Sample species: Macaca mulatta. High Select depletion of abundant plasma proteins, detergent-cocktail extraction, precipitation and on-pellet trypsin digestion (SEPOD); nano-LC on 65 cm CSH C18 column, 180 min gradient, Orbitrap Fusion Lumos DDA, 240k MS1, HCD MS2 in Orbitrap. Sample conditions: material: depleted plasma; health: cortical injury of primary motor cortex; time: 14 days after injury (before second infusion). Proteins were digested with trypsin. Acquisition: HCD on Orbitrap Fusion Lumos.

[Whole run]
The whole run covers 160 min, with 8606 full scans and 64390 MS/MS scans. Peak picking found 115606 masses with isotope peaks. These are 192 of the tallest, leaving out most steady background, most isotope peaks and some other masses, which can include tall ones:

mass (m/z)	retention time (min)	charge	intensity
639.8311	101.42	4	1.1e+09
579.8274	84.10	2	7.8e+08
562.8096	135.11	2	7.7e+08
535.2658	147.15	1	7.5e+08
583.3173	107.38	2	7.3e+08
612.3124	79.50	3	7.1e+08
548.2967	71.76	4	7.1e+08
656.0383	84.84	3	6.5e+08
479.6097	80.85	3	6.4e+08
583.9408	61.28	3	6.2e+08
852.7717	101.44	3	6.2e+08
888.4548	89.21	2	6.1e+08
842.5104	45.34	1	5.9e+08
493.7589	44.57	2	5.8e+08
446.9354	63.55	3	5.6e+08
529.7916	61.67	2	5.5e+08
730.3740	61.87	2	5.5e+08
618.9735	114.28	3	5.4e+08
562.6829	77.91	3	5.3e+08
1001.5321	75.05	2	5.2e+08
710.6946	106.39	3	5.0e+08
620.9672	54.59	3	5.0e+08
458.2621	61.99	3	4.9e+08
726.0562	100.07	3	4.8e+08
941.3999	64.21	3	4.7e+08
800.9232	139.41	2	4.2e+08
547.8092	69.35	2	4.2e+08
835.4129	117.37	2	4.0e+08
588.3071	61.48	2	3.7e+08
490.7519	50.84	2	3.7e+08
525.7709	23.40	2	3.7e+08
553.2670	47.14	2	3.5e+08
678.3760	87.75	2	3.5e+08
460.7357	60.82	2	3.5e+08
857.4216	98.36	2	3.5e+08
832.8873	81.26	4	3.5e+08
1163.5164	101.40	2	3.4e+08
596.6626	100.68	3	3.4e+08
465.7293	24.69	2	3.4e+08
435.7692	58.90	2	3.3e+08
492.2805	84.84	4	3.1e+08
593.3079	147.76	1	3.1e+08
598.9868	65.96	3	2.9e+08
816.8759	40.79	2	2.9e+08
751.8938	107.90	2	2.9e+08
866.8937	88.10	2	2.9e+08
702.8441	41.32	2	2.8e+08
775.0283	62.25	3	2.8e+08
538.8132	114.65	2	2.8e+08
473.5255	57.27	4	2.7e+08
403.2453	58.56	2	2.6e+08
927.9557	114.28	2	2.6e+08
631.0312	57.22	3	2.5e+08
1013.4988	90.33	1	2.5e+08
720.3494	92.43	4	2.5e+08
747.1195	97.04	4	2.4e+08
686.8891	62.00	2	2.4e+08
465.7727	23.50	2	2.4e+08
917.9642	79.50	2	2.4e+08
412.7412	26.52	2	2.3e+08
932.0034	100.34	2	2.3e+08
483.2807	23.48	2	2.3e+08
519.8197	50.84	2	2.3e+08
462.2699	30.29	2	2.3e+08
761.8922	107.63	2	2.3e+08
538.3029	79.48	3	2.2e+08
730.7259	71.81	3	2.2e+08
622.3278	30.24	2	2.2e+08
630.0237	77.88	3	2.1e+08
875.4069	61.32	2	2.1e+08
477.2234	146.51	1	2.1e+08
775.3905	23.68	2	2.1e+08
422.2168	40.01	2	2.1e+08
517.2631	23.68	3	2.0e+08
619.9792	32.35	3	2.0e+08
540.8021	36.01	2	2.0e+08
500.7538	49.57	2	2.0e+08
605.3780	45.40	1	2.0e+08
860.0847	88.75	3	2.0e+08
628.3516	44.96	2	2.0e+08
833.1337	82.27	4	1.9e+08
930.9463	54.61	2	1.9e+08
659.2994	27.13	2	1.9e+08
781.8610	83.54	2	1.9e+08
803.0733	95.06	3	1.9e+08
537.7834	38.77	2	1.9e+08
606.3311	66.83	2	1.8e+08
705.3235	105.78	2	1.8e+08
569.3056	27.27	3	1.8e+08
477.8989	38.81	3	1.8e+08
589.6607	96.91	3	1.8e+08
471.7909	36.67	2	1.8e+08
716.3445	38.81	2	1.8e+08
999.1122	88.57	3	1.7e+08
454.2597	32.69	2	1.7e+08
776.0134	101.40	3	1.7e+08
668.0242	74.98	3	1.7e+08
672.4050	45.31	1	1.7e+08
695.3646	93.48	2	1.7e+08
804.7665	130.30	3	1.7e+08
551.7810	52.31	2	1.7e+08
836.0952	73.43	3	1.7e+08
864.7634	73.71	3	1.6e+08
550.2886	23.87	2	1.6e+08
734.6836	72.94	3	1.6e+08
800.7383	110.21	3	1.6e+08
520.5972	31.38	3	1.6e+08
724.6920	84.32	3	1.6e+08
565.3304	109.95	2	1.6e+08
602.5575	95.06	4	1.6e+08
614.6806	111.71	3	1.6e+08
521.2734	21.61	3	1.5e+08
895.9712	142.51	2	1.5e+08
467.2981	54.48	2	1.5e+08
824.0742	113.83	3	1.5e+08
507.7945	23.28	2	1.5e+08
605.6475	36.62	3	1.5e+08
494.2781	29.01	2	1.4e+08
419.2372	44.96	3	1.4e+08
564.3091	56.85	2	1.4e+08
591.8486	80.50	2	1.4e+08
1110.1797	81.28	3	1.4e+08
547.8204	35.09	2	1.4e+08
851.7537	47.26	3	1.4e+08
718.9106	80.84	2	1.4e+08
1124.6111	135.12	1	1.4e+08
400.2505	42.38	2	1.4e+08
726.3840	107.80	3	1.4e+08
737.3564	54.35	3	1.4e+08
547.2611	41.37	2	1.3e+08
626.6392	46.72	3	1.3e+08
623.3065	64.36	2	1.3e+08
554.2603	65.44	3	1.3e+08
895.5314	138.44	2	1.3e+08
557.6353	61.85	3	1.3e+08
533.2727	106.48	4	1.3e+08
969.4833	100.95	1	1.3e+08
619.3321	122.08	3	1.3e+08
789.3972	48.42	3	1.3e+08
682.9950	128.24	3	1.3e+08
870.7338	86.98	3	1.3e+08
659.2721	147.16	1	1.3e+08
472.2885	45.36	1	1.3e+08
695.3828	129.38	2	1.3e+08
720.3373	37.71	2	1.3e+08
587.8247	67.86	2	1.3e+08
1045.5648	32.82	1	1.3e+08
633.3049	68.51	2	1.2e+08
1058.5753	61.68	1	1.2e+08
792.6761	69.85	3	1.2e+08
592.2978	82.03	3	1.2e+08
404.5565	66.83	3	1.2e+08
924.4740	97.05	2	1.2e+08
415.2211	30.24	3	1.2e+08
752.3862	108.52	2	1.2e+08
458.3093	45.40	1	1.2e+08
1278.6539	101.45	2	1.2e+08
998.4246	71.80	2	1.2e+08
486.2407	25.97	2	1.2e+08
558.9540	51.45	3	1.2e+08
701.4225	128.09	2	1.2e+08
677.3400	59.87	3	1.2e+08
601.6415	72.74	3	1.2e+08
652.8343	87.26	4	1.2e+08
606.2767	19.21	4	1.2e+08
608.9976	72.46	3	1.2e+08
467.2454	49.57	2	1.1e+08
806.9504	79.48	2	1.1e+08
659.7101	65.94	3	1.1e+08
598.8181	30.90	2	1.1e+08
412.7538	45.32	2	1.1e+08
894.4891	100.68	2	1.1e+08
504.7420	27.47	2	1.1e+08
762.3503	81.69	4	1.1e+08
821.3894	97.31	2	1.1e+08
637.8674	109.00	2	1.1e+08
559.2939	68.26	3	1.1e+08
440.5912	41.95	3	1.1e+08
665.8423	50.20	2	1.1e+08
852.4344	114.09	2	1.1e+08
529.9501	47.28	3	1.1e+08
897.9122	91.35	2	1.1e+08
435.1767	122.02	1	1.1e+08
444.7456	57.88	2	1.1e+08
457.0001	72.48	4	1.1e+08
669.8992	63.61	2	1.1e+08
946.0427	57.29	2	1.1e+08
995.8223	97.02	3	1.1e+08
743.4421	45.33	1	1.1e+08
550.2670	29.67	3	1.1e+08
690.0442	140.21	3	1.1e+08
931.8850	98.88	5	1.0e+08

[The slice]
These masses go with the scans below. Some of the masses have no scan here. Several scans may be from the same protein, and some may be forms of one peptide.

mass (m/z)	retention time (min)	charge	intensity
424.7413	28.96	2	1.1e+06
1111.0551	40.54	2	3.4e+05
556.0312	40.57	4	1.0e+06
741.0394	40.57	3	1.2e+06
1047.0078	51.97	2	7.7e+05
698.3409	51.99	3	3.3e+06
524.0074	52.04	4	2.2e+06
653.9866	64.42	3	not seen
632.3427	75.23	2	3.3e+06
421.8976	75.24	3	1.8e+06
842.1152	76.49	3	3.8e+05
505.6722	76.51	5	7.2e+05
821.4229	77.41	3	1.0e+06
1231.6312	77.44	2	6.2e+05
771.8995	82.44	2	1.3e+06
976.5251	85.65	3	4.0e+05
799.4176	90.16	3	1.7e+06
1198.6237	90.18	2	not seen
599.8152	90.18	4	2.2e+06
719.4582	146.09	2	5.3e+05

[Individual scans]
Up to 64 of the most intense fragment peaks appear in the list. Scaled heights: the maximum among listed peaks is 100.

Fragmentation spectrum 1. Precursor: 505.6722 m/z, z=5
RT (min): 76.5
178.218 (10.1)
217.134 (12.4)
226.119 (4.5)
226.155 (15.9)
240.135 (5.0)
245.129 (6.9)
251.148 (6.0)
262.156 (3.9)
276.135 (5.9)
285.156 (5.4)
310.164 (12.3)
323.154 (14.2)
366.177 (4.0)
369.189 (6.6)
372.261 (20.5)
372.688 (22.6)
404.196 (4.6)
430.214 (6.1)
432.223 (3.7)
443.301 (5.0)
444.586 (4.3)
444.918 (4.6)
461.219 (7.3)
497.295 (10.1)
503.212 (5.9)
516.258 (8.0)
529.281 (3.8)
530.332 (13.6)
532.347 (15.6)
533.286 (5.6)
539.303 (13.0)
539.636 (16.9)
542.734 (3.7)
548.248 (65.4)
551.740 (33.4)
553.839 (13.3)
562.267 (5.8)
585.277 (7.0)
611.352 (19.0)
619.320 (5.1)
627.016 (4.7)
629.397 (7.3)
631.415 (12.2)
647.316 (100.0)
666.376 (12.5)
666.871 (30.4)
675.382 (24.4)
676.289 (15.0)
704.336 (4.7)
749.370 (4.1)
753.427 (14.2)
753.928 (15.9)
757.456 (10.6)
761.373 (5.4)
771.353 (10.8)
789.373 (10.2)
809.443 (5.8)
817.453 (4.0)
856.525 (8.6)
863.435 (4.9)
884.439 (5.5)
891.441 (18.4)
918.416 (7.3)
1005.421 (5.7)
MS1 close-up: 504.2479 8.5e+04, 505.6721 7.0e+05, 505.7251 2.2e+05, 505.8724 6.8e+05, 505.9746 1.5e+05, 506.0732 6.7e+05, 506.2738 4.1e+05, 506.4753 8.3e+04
Marked peaks:
int. PF-CO 217.13
int. PK 226.16
int. PF 245.13
int. LH 251.15
int. FQ 276.14
int. QGV 285.16
int. DLH 366.18
y3 372.26
b6++ 372.69
int. FQGV 432.22
y4 443.30
y9++ 497.30
int. PFQGV 529.28
y5 530.33
b4 548.25
y10++ 553.84
y11++ 611.35
a5 619.32
y6 629.40
b5 647.32
y12-H2O++ 666.38
y12-NH3++ 666.87
y12++ 675.38
y14++ 753.43
y14++ iso1 753.93
y7 757.46
y15++ 817.45
y8 856.53
b15++ 884.44
b7 891.44
Assignment: FREDVPFQGVQDLHVQVSAPKK
Match confidence: near certain
Protein: Complement C3 (LOC714514, A0A1D5QCC0)

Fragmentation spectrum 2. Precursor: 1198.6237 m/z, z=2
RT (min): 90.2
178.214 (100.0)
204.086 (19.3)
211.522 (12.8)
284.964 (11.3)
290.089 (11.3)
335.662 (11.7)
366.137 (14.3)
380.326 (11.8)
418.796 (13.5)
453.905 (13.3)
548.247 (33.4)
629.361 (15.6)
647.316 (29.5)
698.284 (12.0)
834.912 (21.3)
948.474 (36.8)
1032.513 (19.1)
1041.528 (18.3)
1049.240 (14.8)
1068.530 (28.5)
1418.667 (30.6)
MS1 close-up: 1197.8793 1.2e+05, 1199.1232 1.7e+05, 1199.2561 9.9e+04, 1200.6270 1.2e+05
Against scan 1, the neutral mass is about 128.09 Da lighter. The peaks in common include that scan's b4 and b5. Moved by the same mass: scan 1's y7 to 629.36 (y6 here).
Marked peaks:
b4 548.25
y6 629.36
b5 647.32
b14++ 834.91
b16++ 948.47
b18-H2O++ 1032.51
b18++ 1041.53
b19-NH3++ 1068.53
b12 1418.67
Assignment: FREDVPFQGVQDLHVQVSAPK
Match confidence: very likely
Protein: Complement C3 (LOC714514, A0A1D5QCC0)

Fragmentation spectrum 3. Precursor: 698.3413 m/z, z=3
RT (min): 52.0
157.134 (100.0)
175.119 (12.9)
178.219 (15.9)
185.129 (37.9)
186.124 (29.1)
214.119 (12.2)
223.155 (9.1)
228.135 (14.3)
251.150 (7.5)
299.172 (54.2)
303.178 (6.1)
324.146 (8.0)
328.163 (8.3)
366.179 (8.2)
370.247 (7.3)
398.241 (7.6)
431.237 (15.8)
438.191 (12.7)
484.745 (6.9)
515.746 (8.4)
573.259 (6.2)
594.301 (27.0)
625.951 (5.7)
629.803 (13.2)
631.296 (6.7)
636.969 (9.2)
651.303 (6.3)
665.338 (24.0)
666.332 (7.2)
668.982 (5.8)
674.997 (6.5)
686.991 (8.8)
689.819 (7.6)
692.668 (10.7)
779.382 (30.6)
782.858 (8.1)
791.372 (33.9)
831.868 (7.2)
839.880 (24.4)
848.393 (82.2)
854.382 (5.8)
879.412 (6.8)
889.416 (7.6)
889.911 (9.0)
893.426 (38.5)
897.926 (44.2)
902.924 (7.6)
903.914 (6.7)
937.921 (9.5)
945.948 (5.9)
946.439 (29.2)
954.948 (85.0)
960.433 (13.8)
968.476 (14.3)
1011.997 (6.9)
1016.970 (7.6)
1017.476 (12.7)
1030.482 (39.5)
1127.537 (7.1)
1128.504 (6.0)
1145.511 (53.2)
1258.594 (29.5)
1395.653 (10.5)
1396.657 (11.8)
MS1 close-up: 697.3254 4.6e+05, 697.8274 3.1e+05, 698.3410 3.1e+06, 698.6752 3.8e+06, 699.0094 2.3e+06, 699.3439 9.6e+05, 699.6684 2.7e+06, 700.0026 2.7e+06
Marked peaks:
a2 157.13
y1 175.12
b2 185.13
int. NV-CO 186.12
int. NV 214.12
int. HI-CO 223.16
int. LN 228.14
int. HI 251.15
b3 299.17
y2 303.18
int. WH 324.15
int. NVN 328.16
int. HID 366.18
a4 370.25
b4 398.24
y3 431.24
int. NWH 438.19
y8++ 515.75
y9++ 573.26
y4 594.30
y10++ 629.80
y15+++ 636.97
y5 665.34
y11-NH3++ 689.82
precursor-NH3+++ 692.67
y6 779.38
y12-NH3++ 782.86
y12++ 791.37
y13-NH3++ 839.88
y13++ 848.39
y14-NH3++ 889.42
y14-NH3++ iso1 889.91
y7 893.43
y14++ 897.93
y15-H2O++ 945.95
y15-NH3++ 946.44
y15++ 954.95
y8 1030.48
y9 1145.51
y10 1258.59
y11 1395.65
y11 iso1 1396.66
Assignment: ALNVNWHIDHNNAYQQR
Match confidence: near certain
Protein: Complement C3 (LOC714514, A0A1D5QCC0)

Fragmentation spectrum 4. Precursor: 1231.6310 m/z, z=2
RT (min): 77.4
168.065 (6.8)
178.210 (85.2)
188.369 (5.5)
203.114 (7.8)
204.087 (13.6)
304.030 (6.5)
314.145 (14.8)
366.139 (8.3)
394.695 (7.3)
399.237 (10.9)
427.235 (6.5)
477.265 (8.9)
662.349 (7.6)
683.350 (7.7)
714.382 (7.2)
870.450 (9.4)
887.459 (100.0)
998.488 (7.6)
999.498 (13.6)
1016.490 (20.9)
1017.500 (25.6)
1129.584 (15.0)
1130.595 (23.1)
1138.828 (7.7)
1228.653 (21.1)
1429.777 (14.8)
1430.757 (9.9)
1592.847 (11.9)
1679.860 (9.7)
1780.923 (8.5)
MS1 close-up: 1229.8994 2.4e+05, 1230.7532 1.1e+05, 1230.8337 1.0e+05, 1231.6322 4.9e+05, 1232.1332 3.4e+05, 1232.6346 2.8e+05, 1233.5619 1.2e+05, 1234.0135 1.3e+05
Marked peaks:
b4 314.15
a5 399.24
b5 427.24
y4 477.27
y6 662.35
b7 683.35
y8 887.46
y9-H2O 998.49
y9 1016.49
y9 iso1 1017.50
y10 1129.58
y20-NH3++ 1130.60
y11 1228.65
Assignment: AGGQIQQTSYSIVLEPQGQTQTK
Match confidence: very likely
Protein: Complement C3 (LOC714514, A0A1D5QCC0)

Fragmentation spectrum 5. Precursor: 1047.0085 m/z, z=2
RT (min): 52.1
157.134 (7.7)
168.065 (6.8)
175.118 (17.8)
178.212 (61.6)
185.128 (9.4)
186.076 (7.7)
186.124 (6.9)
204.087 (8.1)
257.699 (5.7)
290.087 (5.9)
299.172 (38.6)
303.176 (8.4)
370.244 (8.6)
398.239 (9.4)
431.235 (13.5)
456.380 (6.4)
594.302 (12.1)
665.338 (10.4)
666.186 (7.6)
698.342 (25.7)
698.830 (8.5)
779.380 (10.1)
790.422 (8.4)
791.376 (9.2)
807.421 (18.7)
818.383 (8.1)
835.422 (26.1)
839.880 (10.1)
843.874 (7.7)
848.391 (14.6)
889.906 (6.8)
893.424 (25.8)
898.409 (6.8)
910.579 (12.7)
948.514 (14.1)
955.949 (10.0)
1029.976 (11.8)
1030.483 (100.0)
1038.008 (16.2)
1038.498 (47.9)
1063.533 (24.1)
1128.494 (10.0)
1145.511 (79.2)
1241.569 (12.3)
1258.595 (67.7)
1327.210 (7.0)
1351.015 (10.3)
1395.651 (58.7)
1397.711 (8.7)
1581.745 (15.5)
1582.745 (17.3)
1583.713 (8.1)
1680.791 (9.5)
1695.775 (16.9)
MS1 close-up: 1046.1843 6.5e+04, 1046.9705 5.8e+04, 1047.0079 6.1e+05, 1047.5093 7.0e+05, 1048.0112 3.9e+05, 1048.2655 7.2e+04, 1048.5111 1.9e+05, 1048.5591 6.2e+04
The same neutral mass as scan 3, in a different charge state and at about the same time. The peaks in common include that scan's y6, y7, y8, y9, y10, y11, y12++ and y13++.
Marked peaks:
a2 157.13
y1 175.12
b2 185.13
b3 299.17
y2 303.18
a4 370.24
b4 398.24
y3 431.24
y4 594.30
y5 665.34
y6 779.38
y12++ 791.38
b7 835.42
y13-NH3++ 839.88
y13++ 848.39
y7 893.42
b8 948.51
y8 1030.48
precursor-H2O++ 1038.01
precursor-NH3++ 1038.50
b9 1063.53
y9 1145.51
y10-NH3 1241.57
y10 1258.60
y11 1395.65
y12 1581.75
y12 iso1 1582.75
y13 1695.78
Assignment: ALNVNWHIDHNNAYQQR
Match confidence: near certain
Protein: Complement C3 (LOC714514, A0A1D5QCC0)

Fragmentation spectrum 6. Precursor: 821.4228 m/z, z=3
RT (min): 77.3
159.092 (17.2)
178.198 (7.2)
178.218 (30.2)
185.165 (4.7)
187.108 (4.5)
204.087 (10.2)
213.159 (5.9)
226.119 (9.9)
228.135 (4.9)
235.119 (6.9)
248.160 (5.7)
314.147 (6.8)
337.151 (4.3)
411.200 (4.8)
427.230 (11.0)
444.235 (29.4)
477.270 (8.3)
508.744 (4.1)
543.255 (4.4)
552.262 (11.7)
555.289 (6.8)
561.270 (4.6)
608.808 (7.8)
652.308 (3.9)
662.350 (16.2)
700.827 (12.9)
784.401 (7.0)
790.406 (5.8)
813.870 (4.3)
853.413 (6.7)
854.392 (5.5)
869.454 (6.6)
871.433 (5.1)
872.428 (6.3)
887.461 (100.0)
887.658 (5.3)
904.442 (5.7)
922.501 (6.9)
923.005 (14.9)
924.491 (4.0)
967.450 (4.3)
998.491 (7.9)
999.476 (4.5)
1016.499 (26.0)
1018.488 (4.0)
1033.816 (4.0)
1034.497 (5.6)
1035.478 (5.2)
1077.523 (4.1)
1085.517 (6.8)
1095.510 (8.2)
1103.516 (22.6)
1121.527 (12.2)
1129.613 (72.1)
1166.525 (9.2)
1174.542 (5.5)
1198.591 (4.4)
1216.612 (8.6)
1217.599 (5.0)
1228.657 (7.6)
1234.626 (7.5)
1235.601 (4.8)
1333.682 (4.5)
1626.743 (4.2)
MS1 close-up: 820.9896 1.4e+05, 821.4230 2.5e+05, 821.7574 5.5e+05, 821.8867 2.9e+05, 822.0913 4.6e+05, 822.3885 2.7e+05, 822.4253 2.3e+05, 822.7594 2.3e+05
Same neutral mass as scan 4, in a different charge state and at about the same time. The peaks in common include scan 4's b4, b5, y4, y6, y8, y9 and y11.
Marked peaks:
int. IV-CO 185.17
int. IV 213.16
int. PQ 226.12
y2 248.16
b4 314.15
int. PQGQ 411.20
b5 427.23
y8++ 444.24
y4 477.27
b6 555.29
y6 662.35
b8 784.40
y7 790.41
b9-H2O 853.41
b9-NH3 854.39
y8-H2O 869.45
b9 871.43
y8 887.46
y9-H2O 998.49
y9-NH3 999.48
y9 1016.50
b10 1034.50
b11-H2O 1103.52
b11 1121.53
b12-H2O 1216.61
b12-NH3 1217.60
y11 1228.66
b12 1234.63
b13 1333.68
Assignment: AGGQIQQTSYSIVLEPQGQTQTK
Match confidence: near certain
Protein: Complement C3 (LOC714514, A0A1D5QCC0)

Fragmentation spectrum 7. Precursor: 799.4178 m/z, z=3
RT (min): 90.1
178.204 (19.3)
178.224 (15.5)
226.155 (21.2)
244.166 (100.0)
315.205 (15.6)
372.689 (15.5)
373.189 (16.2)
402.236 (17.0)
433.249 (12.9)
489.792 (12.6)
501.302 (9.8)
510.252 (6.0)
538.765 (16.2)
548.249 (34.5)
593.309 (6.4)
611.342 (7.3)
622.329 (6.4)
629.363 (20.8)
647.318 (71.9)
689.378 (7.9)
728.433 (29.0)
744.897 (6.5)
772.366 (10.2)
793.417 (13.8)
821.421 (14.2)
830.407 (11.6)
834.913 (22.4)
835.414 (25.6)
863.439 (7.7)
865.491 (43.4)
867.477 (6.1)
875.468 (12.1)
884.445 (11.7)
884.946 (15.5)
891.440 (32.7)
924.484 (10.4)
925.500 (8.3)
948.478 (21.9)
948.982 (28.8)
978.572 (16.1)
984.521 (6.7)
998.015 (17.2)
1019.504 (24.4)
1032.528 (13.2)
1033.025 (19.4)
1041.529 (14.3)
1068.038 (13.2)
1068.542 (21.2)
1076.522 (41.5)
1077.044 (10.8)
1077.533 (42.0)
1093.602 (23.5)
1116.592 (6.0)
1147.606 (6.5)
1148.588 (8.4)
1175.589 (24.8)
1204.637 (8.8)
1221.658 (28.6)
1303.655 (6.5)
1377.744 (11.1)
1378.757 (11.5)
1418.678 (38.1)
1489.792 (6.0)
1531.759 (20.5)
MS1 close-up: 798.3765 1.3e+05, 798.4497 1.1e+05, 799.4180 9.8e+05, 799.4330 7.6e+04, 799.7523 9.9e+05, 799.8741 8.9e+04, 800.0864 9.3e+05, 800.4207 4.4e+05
Same neutral mass as scan 2, in a different charge state and at about the same time. Recurring here: scan 2's b4, b5, b12, b14++, b16++, b18++ and y6.
Marked peaks:
y2-H2O 226.16
y2 244.17
y3 315.21
b6++ 372.69
int. PFQ 373.19
y4 402.24
y8++ 433.25
y9++ 489.79
y5 501.30
b8++ 510.25
b9++ 538.77
b4 548.25
y11++ 611.34
y6 629.36
b5 647.32
y13++ 689.38
y7 728.43
y14-NH3++ 744.90
precursor-H2O+++ 793.42
b14++ 834.91
b14++ iso1 835.41
a7 863.44
y8 865.49
y16++ 875.47
b15++ 884.45
b15++ iso1 884.95
b7 891.44
b16++ 948.48
b16++ iso1 948.98
y9 978.57
b17++ 998.02
b8 1019.50
b18-H2O++ 1032.53
b18-NH3++ 1033.03
b18++ 1041.53
b19-H2O++ 1068.04
b19-NH3++ 1068.54
b9 1076.52
b19++ 1077.04
b9 iso1 1077.53
y10 1093.60
y20-NH3++ 1116.59
b10 1175.59
y11-NH3 1204.64
y11 1221.66
b11 1303.66
y13 1377.74
y13 iso1 1378.76
b12 1418.68
b13 1531.76
Assignment: FREDVPFQGVQDLHVQVSAPK
Match confidence: near certain
Protein: Complement C3 (LOC714514, A0A1D5QCC0)

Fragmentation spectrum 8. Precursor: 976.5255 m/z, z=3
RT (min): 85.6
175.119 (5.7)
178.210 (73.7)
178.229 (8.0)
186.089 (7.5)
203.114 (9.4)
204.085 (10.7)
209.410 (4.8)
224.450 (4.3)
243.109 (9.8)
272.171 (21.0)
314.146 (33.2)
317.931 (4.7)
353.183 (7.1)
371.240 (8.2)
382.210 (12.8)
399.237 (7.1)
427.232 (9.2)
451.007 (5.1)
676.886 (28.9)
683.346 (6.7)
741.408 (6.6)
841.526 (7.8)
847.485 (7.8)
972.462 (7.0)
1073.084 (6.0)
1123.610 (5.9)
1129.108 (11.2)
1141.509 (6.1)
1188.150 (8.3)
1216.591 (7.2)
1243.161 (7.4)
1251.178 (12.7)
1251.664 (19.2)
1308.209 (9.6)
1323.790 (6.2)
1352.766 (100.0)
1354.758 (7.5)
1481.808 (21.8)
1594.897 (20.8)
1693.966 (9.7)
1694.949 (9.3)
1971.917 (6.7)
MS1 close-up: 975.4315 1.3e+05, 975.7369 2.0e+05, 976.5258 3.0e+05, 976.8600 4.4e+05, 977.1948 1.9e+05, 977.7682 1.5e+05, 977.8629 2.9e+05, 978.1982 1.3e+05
Relative to scan 4, this peptide measures about 465.31 Da heavier. Shared peaks include scan 4's b4, b5 and b7. Shifted by that mass: that scan's y8 to 1352.77 (y12 here), y9 to 1481.81 (y13 here), y10 to 1594.90 (y14 here), y11 to 1693.97 (y15 here).
Marked peaks:
y1 175.12
b3 186.09
int. GGQ 243.11
y2 272.17
b4 314.15
y3 371.24
a5 399.24
b5 427.23
y12++ 676.89
b7 683.35
y13++ 741.41
y7 841.53
y15++ 847.49
b12-H2O 1216.59
y22++ 1251.18
y12 1352.77
y13 1481.81
y14 1594.90
y15 1693.97
Assignment: AGGQIQQTSYSIVLEPQGQTQTKLVPR
Match confidence: very likely
Protein: Complement C3 (LOC714514, A0A1D5QCC0)

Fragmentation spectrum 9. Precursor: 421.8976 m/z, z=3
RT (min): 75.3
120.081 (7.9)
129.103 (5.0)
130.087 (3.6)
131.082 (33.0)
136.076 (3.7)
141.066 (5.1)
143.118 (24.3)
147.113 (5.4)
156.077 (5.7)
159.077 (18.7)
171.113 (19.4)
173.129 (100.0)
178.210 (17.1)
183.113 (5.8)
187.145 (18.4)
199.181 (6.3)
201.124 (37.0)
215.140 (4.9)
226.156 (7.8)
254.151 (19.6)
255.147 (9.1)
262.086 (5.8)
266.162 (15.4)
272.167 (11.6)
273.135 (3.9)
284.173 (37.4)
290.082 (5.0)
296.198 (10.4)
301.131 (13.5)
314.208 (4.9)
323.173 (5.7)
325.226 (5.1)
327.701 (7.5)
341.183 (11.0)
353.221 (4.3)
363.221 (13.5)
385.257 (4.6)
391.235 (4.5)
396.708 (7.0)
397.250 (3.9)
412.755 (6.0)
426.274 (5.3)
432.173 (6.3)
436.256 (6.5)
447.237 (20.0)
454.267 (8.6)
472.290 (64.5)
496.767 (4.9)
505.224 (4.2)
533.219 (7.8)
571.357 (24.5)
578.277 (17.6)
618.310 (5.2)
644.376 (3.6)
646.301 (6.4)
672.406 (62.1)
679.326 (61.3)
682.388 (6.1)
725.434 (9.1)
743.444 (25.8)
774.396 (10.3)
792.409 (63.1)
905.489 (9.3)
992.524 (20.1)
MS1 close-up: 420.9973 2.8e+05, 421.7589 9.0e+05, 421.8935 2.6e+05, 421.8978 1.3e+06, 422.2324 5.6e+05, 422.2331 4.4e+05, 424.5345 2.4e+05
Marked peaks:
y1-H2O 129.10
y1-NH3 130.09
a2 131.08
Y immonium 136.08
b2-H2O 141.07
y1 147.11
b2 159.08
b3-H2O 254.15
y2-H2O 266.16
y2 284.17
int. ISI-H2O 296.20
int. ISI 314.21
b4-H2O 341.18
y6++ 396.71
int. MYH 432.17
y3 447.24
b5-H2O 454.27
y8++ 496.77
int. TMYH 533.22
y4 578.28
y5 679.33
y6-H2O 774.40
y6 792.41
y7 905.49
y8 992.52
Assignment: GTISILTMYHK
Match confidence: near certain
Protein: Complement C3 (LOC714514, A0A1D5QCC0)
Further peaks fit a co-eluting peptide: VATVSLPR (2+), giving b2 171.11, y3 385.26, y4 472.29, y5 571.36, y6 672.41, y7 743.44

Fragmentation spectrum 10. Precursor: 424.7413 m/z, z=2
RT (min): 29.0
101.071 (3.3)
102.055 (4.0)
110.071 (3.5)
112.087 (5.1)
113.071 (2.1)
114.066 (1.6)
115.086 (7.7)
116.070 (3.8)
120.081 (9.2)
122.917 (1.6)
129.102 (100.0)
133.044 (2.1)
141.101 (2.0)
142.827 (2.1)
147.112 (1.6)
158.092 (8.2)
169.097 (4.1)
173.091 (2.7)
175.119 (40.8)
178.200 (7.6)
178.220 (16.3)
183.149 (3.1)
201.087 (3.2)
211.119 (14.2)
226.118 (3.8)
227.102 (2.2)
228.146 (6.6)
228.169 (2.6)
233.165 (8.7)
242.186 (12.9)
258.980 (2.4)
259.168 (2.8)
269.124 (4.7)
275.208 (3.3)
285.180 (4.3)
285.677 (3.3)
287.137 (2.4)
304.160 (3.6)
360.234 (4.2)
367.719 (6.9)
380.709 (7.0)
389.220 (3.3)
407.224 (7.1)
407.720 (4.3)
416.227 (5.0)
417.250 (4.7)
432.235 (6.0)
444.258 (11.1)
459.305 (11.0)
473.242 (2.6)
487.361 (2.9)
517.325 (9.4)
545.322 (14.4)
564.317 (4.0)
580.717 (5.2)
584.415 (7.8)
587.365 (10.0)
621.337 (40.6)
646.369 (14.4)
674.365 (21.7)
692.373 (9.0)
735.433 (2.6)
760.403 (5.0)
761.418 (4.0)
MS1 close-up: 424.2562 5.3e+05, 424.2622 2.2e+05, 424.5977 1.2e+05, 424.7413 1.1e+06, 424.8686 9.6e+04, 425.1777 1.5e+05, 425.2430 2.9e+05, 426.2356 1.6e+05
Marked peaks:
E immonium 102.06
R-NH3 immonium 112.09
F immonium 120.08
y1-NH3 158.09
y1 175.12
b2-NH3 211.12
b2 228.15
y2-NH3 287.14
y2 304.16
y6-NH3++ 380.71
y6++ 389.22
precursor-NH3++ 416.23
y3 417.25
b4 432.24
a5 517.33
b5 545.32
y4 564.32
y5 621.34
a6 646.37
b6 674.37
y6-NH3 760.40
Assignment: ARGFLER
Match confidence: near certain
Protein: Complement C3 (LOC714514, A0A1D5QCC0)

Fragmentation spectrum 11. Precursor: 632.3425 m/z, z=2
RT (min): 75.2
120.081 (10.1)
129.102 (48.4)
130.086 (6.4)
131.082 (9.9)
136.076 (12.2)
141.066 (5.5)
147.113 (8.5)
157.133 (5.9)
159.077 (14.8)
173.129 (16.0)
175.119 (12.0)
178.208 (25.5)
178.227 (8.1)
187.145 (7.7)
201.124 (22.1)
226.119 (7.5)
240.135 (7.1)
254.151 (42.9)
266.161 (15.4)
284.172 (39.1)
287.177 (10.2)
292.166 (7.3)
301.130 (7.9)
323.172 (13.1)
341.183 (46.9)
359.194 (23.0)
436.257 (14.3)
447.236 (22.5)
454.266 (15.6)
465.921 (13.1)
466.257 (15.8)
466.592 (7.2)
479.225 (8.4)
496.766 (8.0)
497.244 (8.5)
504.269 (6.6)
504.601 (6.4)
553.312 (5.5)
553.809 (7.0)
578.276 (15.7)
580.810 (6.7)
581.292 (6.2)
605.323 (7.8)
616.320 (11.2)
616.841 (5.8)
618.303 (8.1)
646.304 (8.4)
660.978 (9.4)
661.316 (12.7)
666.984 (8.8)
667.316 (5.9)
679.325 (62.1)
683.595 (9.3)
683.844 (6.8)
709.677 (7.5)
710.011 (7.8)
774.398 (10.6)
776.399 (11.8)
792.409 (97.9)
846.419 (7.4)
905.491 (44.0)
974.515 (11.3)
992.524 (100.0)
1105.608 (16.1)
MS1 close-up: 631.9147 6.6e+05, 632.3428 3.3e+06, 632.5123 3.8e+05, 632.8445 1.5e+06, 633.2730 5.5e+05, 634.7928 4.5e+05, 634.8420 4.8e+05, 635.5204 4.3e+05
Same neutral mass as scan 9, at another charge and at about the same time. The peaks in common include that scan's y2, y3, y4, y5, y6, y7, y8 and y8++.
Marked peaks:
y1-H2O 129.10
y1-NH3 130.09
a2 131.08
Y immonium 136.08
b2-H2O 141.07
y1 147.11
b2 159.08
int. IS-CO 173.13
int. IS 201.12
b3-H2O 254.15
y2-H2O 266.16
y2 284.17
int. YH 301.13
b4-H2O 341.18
b4 359.19
y3 447.24
b5-H2O 454.27
y8++ 496.77
y9++ 553.31
y9++ iso1 553.81
y4 578.28
y5-H2O 661.32
y5 679.33
y6-H2O 774.40
y6 792.41
y7 905.49
y8-H2O 974.52
y8 992.52
y9 1105.61
Assignment: GTISILTMYHK
Match confidence: near certain
Protein: Complement C3 (LOC714514, A0A1D5QCC0)

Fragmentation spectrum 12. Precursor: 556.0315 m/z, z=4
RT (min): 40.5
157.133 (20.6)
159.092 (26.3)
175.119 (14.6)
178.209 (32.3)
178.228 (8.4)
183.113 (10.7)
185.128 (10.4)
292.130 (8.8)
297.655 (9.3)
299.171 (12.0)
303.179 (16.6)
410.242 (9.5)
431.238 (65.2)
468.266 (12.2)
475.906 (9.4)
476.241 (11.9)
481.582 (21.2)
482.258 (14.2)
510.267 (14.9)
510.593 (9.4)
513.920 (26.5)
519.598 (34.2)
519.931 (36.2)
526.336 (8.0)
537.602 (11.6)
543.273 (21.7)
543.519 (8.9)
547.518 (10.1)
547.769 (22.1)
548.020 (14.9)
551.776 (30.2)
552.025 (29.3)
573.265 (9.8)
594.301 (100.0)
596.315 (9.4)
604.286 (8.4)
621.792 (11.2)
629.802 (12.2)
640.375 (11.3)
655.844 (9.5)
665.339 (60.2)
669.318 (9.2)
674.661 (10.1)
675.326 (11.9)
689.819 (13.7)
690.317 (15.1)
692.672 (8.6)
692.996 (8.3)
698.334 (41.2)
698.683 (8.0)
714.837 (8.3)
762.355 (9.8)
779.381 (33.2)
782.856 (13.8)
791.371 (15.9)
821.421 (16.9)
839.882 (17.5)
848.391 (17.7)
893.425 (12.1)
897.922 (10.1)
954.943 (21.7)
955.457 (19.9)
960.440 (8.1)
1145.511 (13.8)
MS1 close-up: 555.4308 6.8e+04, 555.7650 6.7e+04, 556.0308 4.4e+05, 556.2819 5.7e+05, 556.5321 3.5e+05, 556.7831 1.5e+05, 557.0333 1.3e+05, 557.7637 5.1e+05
Relative to scan 5, this peptide measures about 128.09 Da heavier. Shared peaks include scan 5's y3, y4, y5, y6, y7, y9, y12++ and y13++. Shifted by that mass: that scan's b4 to 526.34 (b5 here).
Marked peaks:
int. AL-CO 157.13
W immonium 159.09
y1 175.12
b2-NH3 183.11
int. AL 185.13
int. YQ 292.13
y4++ 297.66
int. ALN 299.17
y2 303.18
b4-NH3 410.24
y3 431.24
b12+++ 481.58
b8++ 482.26
b13+++ 519.60
b13+++ iso1 519.93
b5 526.34
b14+++ 543.27
precursor-NH3++++ 551.78
precursor-NH3++++ iso1 552.03
y9++ 573.27
y4 594.30
b10++ 596.32
y10++ 629.80
b6 640.38
b11-H2O++ 655.84
y5 665.34
y16+++ 674.66
y11-NH3++ 689.82
y11-NH3++ iso1 690.32
y11++ 698.33
y6-NH3 762.36
y6 779.38
y12-NH3++ 782.86
y12++ 791.37
y13-NH3++ 839.88
y13++ 848.39
y7 893.43
y14++ 897.92
y15++ 954.94
y9 1145.51
Assignment: KALNVNWHIDHNNAYQQR
Match confidence: near certain
Protein: Complement C3 (LOC714514, A0A1D5QCC0)

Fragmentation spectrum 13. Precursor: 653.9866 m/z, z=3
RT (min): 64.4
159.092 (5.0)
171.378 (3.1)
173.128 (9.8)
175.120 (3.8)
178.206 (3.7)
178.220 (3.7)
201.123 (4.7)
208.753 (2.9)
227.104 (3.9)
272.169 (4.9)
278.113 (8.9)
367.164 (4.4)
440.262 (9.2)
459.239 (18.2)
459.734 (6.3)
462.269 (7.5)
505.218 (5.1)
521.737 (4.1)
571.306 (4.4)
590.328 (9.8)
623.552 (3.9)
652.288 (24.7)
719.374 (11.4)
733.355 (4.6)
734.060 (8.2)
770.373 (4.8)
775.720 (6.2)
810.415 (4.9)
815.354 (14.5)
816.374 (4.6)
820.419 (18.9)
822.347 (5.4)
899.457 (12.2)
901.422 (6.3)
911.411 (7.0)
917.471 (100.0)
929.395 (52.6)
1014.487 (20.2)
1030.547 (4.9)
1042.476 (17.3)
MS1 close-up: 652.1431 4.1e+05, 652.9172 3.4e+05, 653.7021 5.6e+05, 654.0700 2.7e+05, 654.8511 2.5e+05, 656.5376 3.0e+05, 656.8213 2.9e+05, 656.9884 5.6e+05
Marked peaks:
int. SL-CO 173.13
y1 175.12
int. SL 201.12
int. YN 278.11
y8++ 459.24
y4 462.27
b4 505.22
b8++ 521.74
y5 590.33
b5 652.29
y6 719.37
b6 815.35
y7 820.42
y8-H2O 899.46
y8 917.47
b7 929.40
a8 1014.49
y9 1030.55
b8 1042.48
Assignment: RC[Carbamidomethyl]STFYNLPTEQSSLR at M+1
Match confidence: near certain
Protein: Complement C3 (LOC714514, A0A1D5QCC0)

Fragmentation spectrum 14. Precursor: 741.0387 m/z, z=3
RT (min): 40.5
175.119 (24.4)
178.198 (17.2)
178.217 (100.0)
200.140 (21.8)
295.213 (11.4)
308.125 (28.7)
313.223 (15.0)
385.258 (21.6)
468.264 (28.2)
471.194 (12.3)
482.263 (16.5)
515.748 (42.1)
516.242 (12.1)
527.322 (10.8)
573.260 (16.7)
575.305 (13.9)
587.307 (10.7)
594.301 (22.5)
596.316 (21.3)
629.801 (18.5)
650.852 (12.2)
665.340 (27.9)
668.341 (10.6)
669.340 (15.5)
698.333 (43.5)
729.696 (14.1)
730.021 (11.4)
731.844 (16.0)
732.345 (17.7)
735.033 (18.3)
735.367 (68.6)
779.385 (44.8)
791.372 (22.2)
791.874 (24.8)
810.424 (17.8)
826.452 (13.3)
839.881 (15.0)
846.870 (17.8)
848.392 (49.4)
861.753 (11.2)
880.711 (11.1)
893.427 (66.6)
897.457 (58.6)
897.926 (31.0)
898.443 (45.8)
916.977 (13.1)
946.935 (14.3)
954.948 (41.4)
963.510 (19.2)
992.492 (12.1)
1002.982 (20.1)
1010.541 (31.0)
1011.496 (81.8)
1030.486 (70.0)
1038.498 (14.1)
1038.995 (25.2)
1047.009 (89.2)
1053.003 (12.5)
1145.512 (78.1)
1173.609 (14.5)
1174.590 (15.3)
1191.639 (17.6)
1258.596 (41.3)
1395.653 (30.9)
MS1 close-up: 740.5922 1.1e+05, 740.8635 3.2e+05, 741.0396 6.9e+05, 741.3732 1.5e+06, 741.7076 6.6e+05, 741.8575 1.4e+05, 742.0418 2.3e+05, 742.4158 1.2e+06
The same neutral mass as scan 12, in a different charge state and at about the same time. Recurring here: that scan's y9, y9++, y10++, y11++, y12++, y13++, y14++ and y15++.
Marked peaks:
y1 175.12
b2 200.14
b3-H2O 295.21
b3 313.22
b8++ 482.26
y8++ 515.75
y9++ 573.26
b10-H2O++ 587.31
y4 594.30
b10++ 596.32
y10++ 629.80
y5 665.34
y11++ 698.33
precursor-H2O+++ 735.03
precursor-NH3+++ 735.37
y6 779.39
y12++ 791.37
y12++ iso1 791.87
b7 826.45
y13-NH3++ 839.88
y13++ 848.39
y7 893.43
y14++ 897.93
y15++ 954.95
b8 963.51
y16-NH3++ 1002.98
y16++ 1011.50
y8 1030.49
y17-NH3++ 1038.50
y17-NH3++ iso1 1039.00
y17++ 1047.01
y9 1145.51
b10-H2O 1173.61
b10-NH3 1174.59
b10 1191.64
y10 1258.60
y11 1395.65
Assignment: KALNVNWHIDHNNAYQQR
Match confidence: near certain
Protein: Complement C3 (LOC714514, A0A1D5QCC0)
Further peaks fit a co-eluting peptide: SGYYLSSNSHPLR (2+), giving b3 308.13, y3 385.26, y7 810.42, y8 897.46, y9 1010.54

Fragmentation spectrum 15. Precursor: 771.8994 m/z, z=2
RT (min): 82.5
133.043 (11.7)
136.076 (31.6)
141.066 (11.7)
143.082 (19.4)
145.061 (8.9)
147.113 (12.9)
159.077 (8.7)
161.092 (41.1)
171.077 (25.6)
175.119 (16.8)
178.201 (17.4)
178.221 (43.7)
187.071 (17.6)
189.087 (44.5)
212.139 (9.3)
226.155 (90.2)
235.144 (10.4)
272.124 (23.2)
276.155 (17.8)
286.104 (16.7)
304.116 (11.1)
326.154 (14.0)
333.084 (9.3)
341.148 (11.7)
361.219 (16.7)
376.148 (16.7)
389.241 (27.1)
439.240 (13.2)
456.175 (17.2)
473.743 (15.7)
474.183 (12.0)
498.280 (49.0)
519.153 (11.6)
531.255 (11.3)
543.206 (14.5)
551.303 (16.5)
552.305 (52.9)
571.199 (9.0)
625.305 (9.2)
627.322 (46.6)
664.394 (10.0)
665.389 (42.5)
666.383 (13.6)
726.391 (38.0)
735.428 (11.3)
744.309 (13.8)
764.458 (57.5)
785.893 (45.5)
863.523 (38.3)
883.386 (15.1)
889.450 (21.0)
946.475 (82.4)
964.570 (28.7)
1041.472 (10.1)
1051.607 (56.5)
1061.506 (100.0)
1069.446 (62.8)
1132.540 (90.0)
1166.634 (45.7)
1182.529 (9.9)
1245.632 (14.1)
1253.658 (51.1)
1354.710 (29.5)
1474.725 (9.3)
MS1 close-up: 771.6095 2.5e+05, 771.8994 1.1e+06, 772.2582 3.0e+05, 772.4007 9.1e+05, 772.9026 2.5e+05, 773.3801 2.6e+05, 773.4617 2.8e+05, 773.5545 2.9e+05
Marked peaks:
Y immonium 136.08
y1 147.11
a2 161.09
b2-H2O 171.08
b2 189.09
b3-H2O 272.12
y2 276.16
int. TSD-H2O 286.10
int. TSD 304.12
y3 389.24
b5-H2O 474.18
y4 552.31
y5 665.39
y6 764.46
y7 863.52
y8 964.57
y9 1051.61
y10 1166.63
y11 1253.66
y12 1354.71
Assignment: TSTSDSTVVLYLEK
Match confidence: near certain
Protein: Complement C3 (LOC714514, A0A1D5QCC0)

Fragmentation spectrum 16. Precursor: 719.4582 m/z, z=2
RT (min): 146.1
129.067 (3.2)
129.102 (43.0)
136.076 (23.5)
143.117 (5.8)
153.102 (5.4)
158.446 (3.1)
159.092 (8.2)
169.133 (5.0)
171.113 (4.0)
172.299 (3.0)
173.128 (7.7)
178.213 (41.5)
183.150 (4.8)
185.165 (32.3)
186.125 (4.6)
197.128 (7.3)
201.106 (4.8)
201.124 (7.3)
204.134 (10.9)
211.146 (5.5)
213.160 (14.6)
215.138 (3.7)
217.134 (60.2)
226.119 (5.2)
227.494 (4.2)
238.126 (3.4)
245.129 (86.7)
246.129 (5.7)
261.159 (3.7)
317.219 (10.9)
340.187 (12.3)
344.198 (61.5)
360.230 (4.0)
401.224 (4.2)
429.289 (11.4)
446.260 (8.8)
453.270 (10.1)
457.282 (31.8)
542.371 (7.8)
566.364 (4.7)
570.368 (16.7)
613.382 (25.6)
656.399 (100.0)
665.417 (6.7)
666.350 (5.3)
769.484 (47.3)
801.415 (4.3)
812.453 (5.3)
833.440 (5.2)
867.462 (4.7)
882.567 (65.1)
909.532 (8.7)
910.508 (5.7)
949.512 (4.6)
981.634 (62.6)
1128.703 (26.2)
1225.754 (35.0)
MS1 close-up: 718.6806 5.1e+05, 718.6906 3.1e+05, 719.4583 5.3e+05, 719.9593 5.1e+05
Marked peaks:
y1-H2O 129.10
int. IG-CO 143.12
int. VP-CO 169.13
int. IG 171.11
int. LP-CO 183.15
a2 185.17
y2-H2O 186.13
int. VP 197.13
y2 204.13
int. LP 211.15
b2 213.16
int. PF-CO 217.13
int. PF 245.13
y3 317.22
int. PLE 340.19
int. VPF 344.20
int. FVL 360.23
a4 429.29
y4 446.26
int. LPLE 453.27
b4 457.28
int. PFVLL 570.37
y11++ 613.38
y6 656.40
y7 769.48
y8 882.57
y9 981.63
y10 1128.70
y11 1225.75
Assignment: IVPFVLLPLEIGK
Match confidence: near certain
Protein: Complement C3 (LOC714514, A0A1D5QCC0)

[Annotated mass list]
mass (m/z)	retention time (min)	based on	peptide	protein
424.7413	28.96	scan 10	ARGFLER	Complement C3 (A0A1D5QCC0)
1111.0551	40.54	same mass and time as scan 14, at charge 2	KALNVNWHIDHNNAYQQR	Complement C3 (A0A1D5QCC0)
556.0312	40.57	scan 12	KALNVNWHIDHNNAYQQR	Complement C3 (A0A1D5QCC0)
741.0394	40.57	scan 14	KALNVNWHIDHNNAYQQR	Complement C3 (A0A1D5QCC0)
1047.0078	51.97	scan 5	ALNVNWHIDHNNAYQQR	Complement C3 (A0A1D5QCC0)
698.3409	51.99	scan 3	ALNVNWHIDHNNAYQQR	Complement C3 (A0A1D5QCC0)
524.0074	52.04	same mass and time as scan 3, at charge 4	ALNVNWHIDHNNAYQQR	Complement C3 (A0A1D5QCC0)
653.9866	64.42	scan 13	RC[Carbamidomethyl]STFYNLPTEQSSLR at M+1	Complement C3 (A0A1D5QCC0)
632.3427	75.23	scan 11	GTISILTMYHK	Complement C3 (A0A1D5QCC0)
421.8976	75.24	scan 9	GTISILTMYHK	Complement C3 (A0A1D5QCC0)
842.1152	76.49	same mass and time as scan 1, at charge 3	FREDVPFQGVQDLHVQVSAPKK	Complement C3 (A0A1D5QCC0)
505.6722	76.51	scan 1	FREDVPFQGVQDLHVQVSAPKK	Complement C3 (A0A1D5QCC0)
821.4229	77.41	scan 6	AGGQIQQTSYSIVLEPQGQTQTK	Complement C3 (A0A1D5QCC0)
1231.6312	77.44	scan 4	AGGQIQQTSYSIVLEPQGQTQTK	Complement C3 (A0A1D5QCC0)
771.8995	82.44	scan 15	TSTSDSTVVLYLEK	Complement C3 (A0A1D5QCC0)
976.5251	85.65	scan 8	AGGQIQQTSYSIVLEPQGQTQTKLVPR	Complement C3 (A0A1D5QCC0)
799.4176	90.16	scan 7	FREDVPFQGVQDLHVQVSAPK	Complement C3 (A0A1D5QCC0)
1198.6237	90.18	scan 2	FREDVPFQGVQDLHVQVSAPK	Complement C3 (A0A1D5QCC0)
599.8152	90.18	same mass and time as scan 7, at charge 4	FREDVPFQGVQDLHVQVSAPK	Complement C3 (A0A1D5QCC0)
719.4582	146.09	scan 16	IVPFVLLPLEIGK	Complement C3 (A0A1D5QCC0)

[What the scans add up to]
- Scans 1, 2, 3, 4, 5, 6, 7, 8, 9, 10, 11, 12, 13, 14, 15 and 16: 11 peptides of Complement C3 (LOC714514, A0A1D5QCC0). These scans cover residues 987-999, 1023-1049, 1257-1263, 1369-1407, 1427-1437, 1521-1534 and 1572-1587 of its 1747 residues.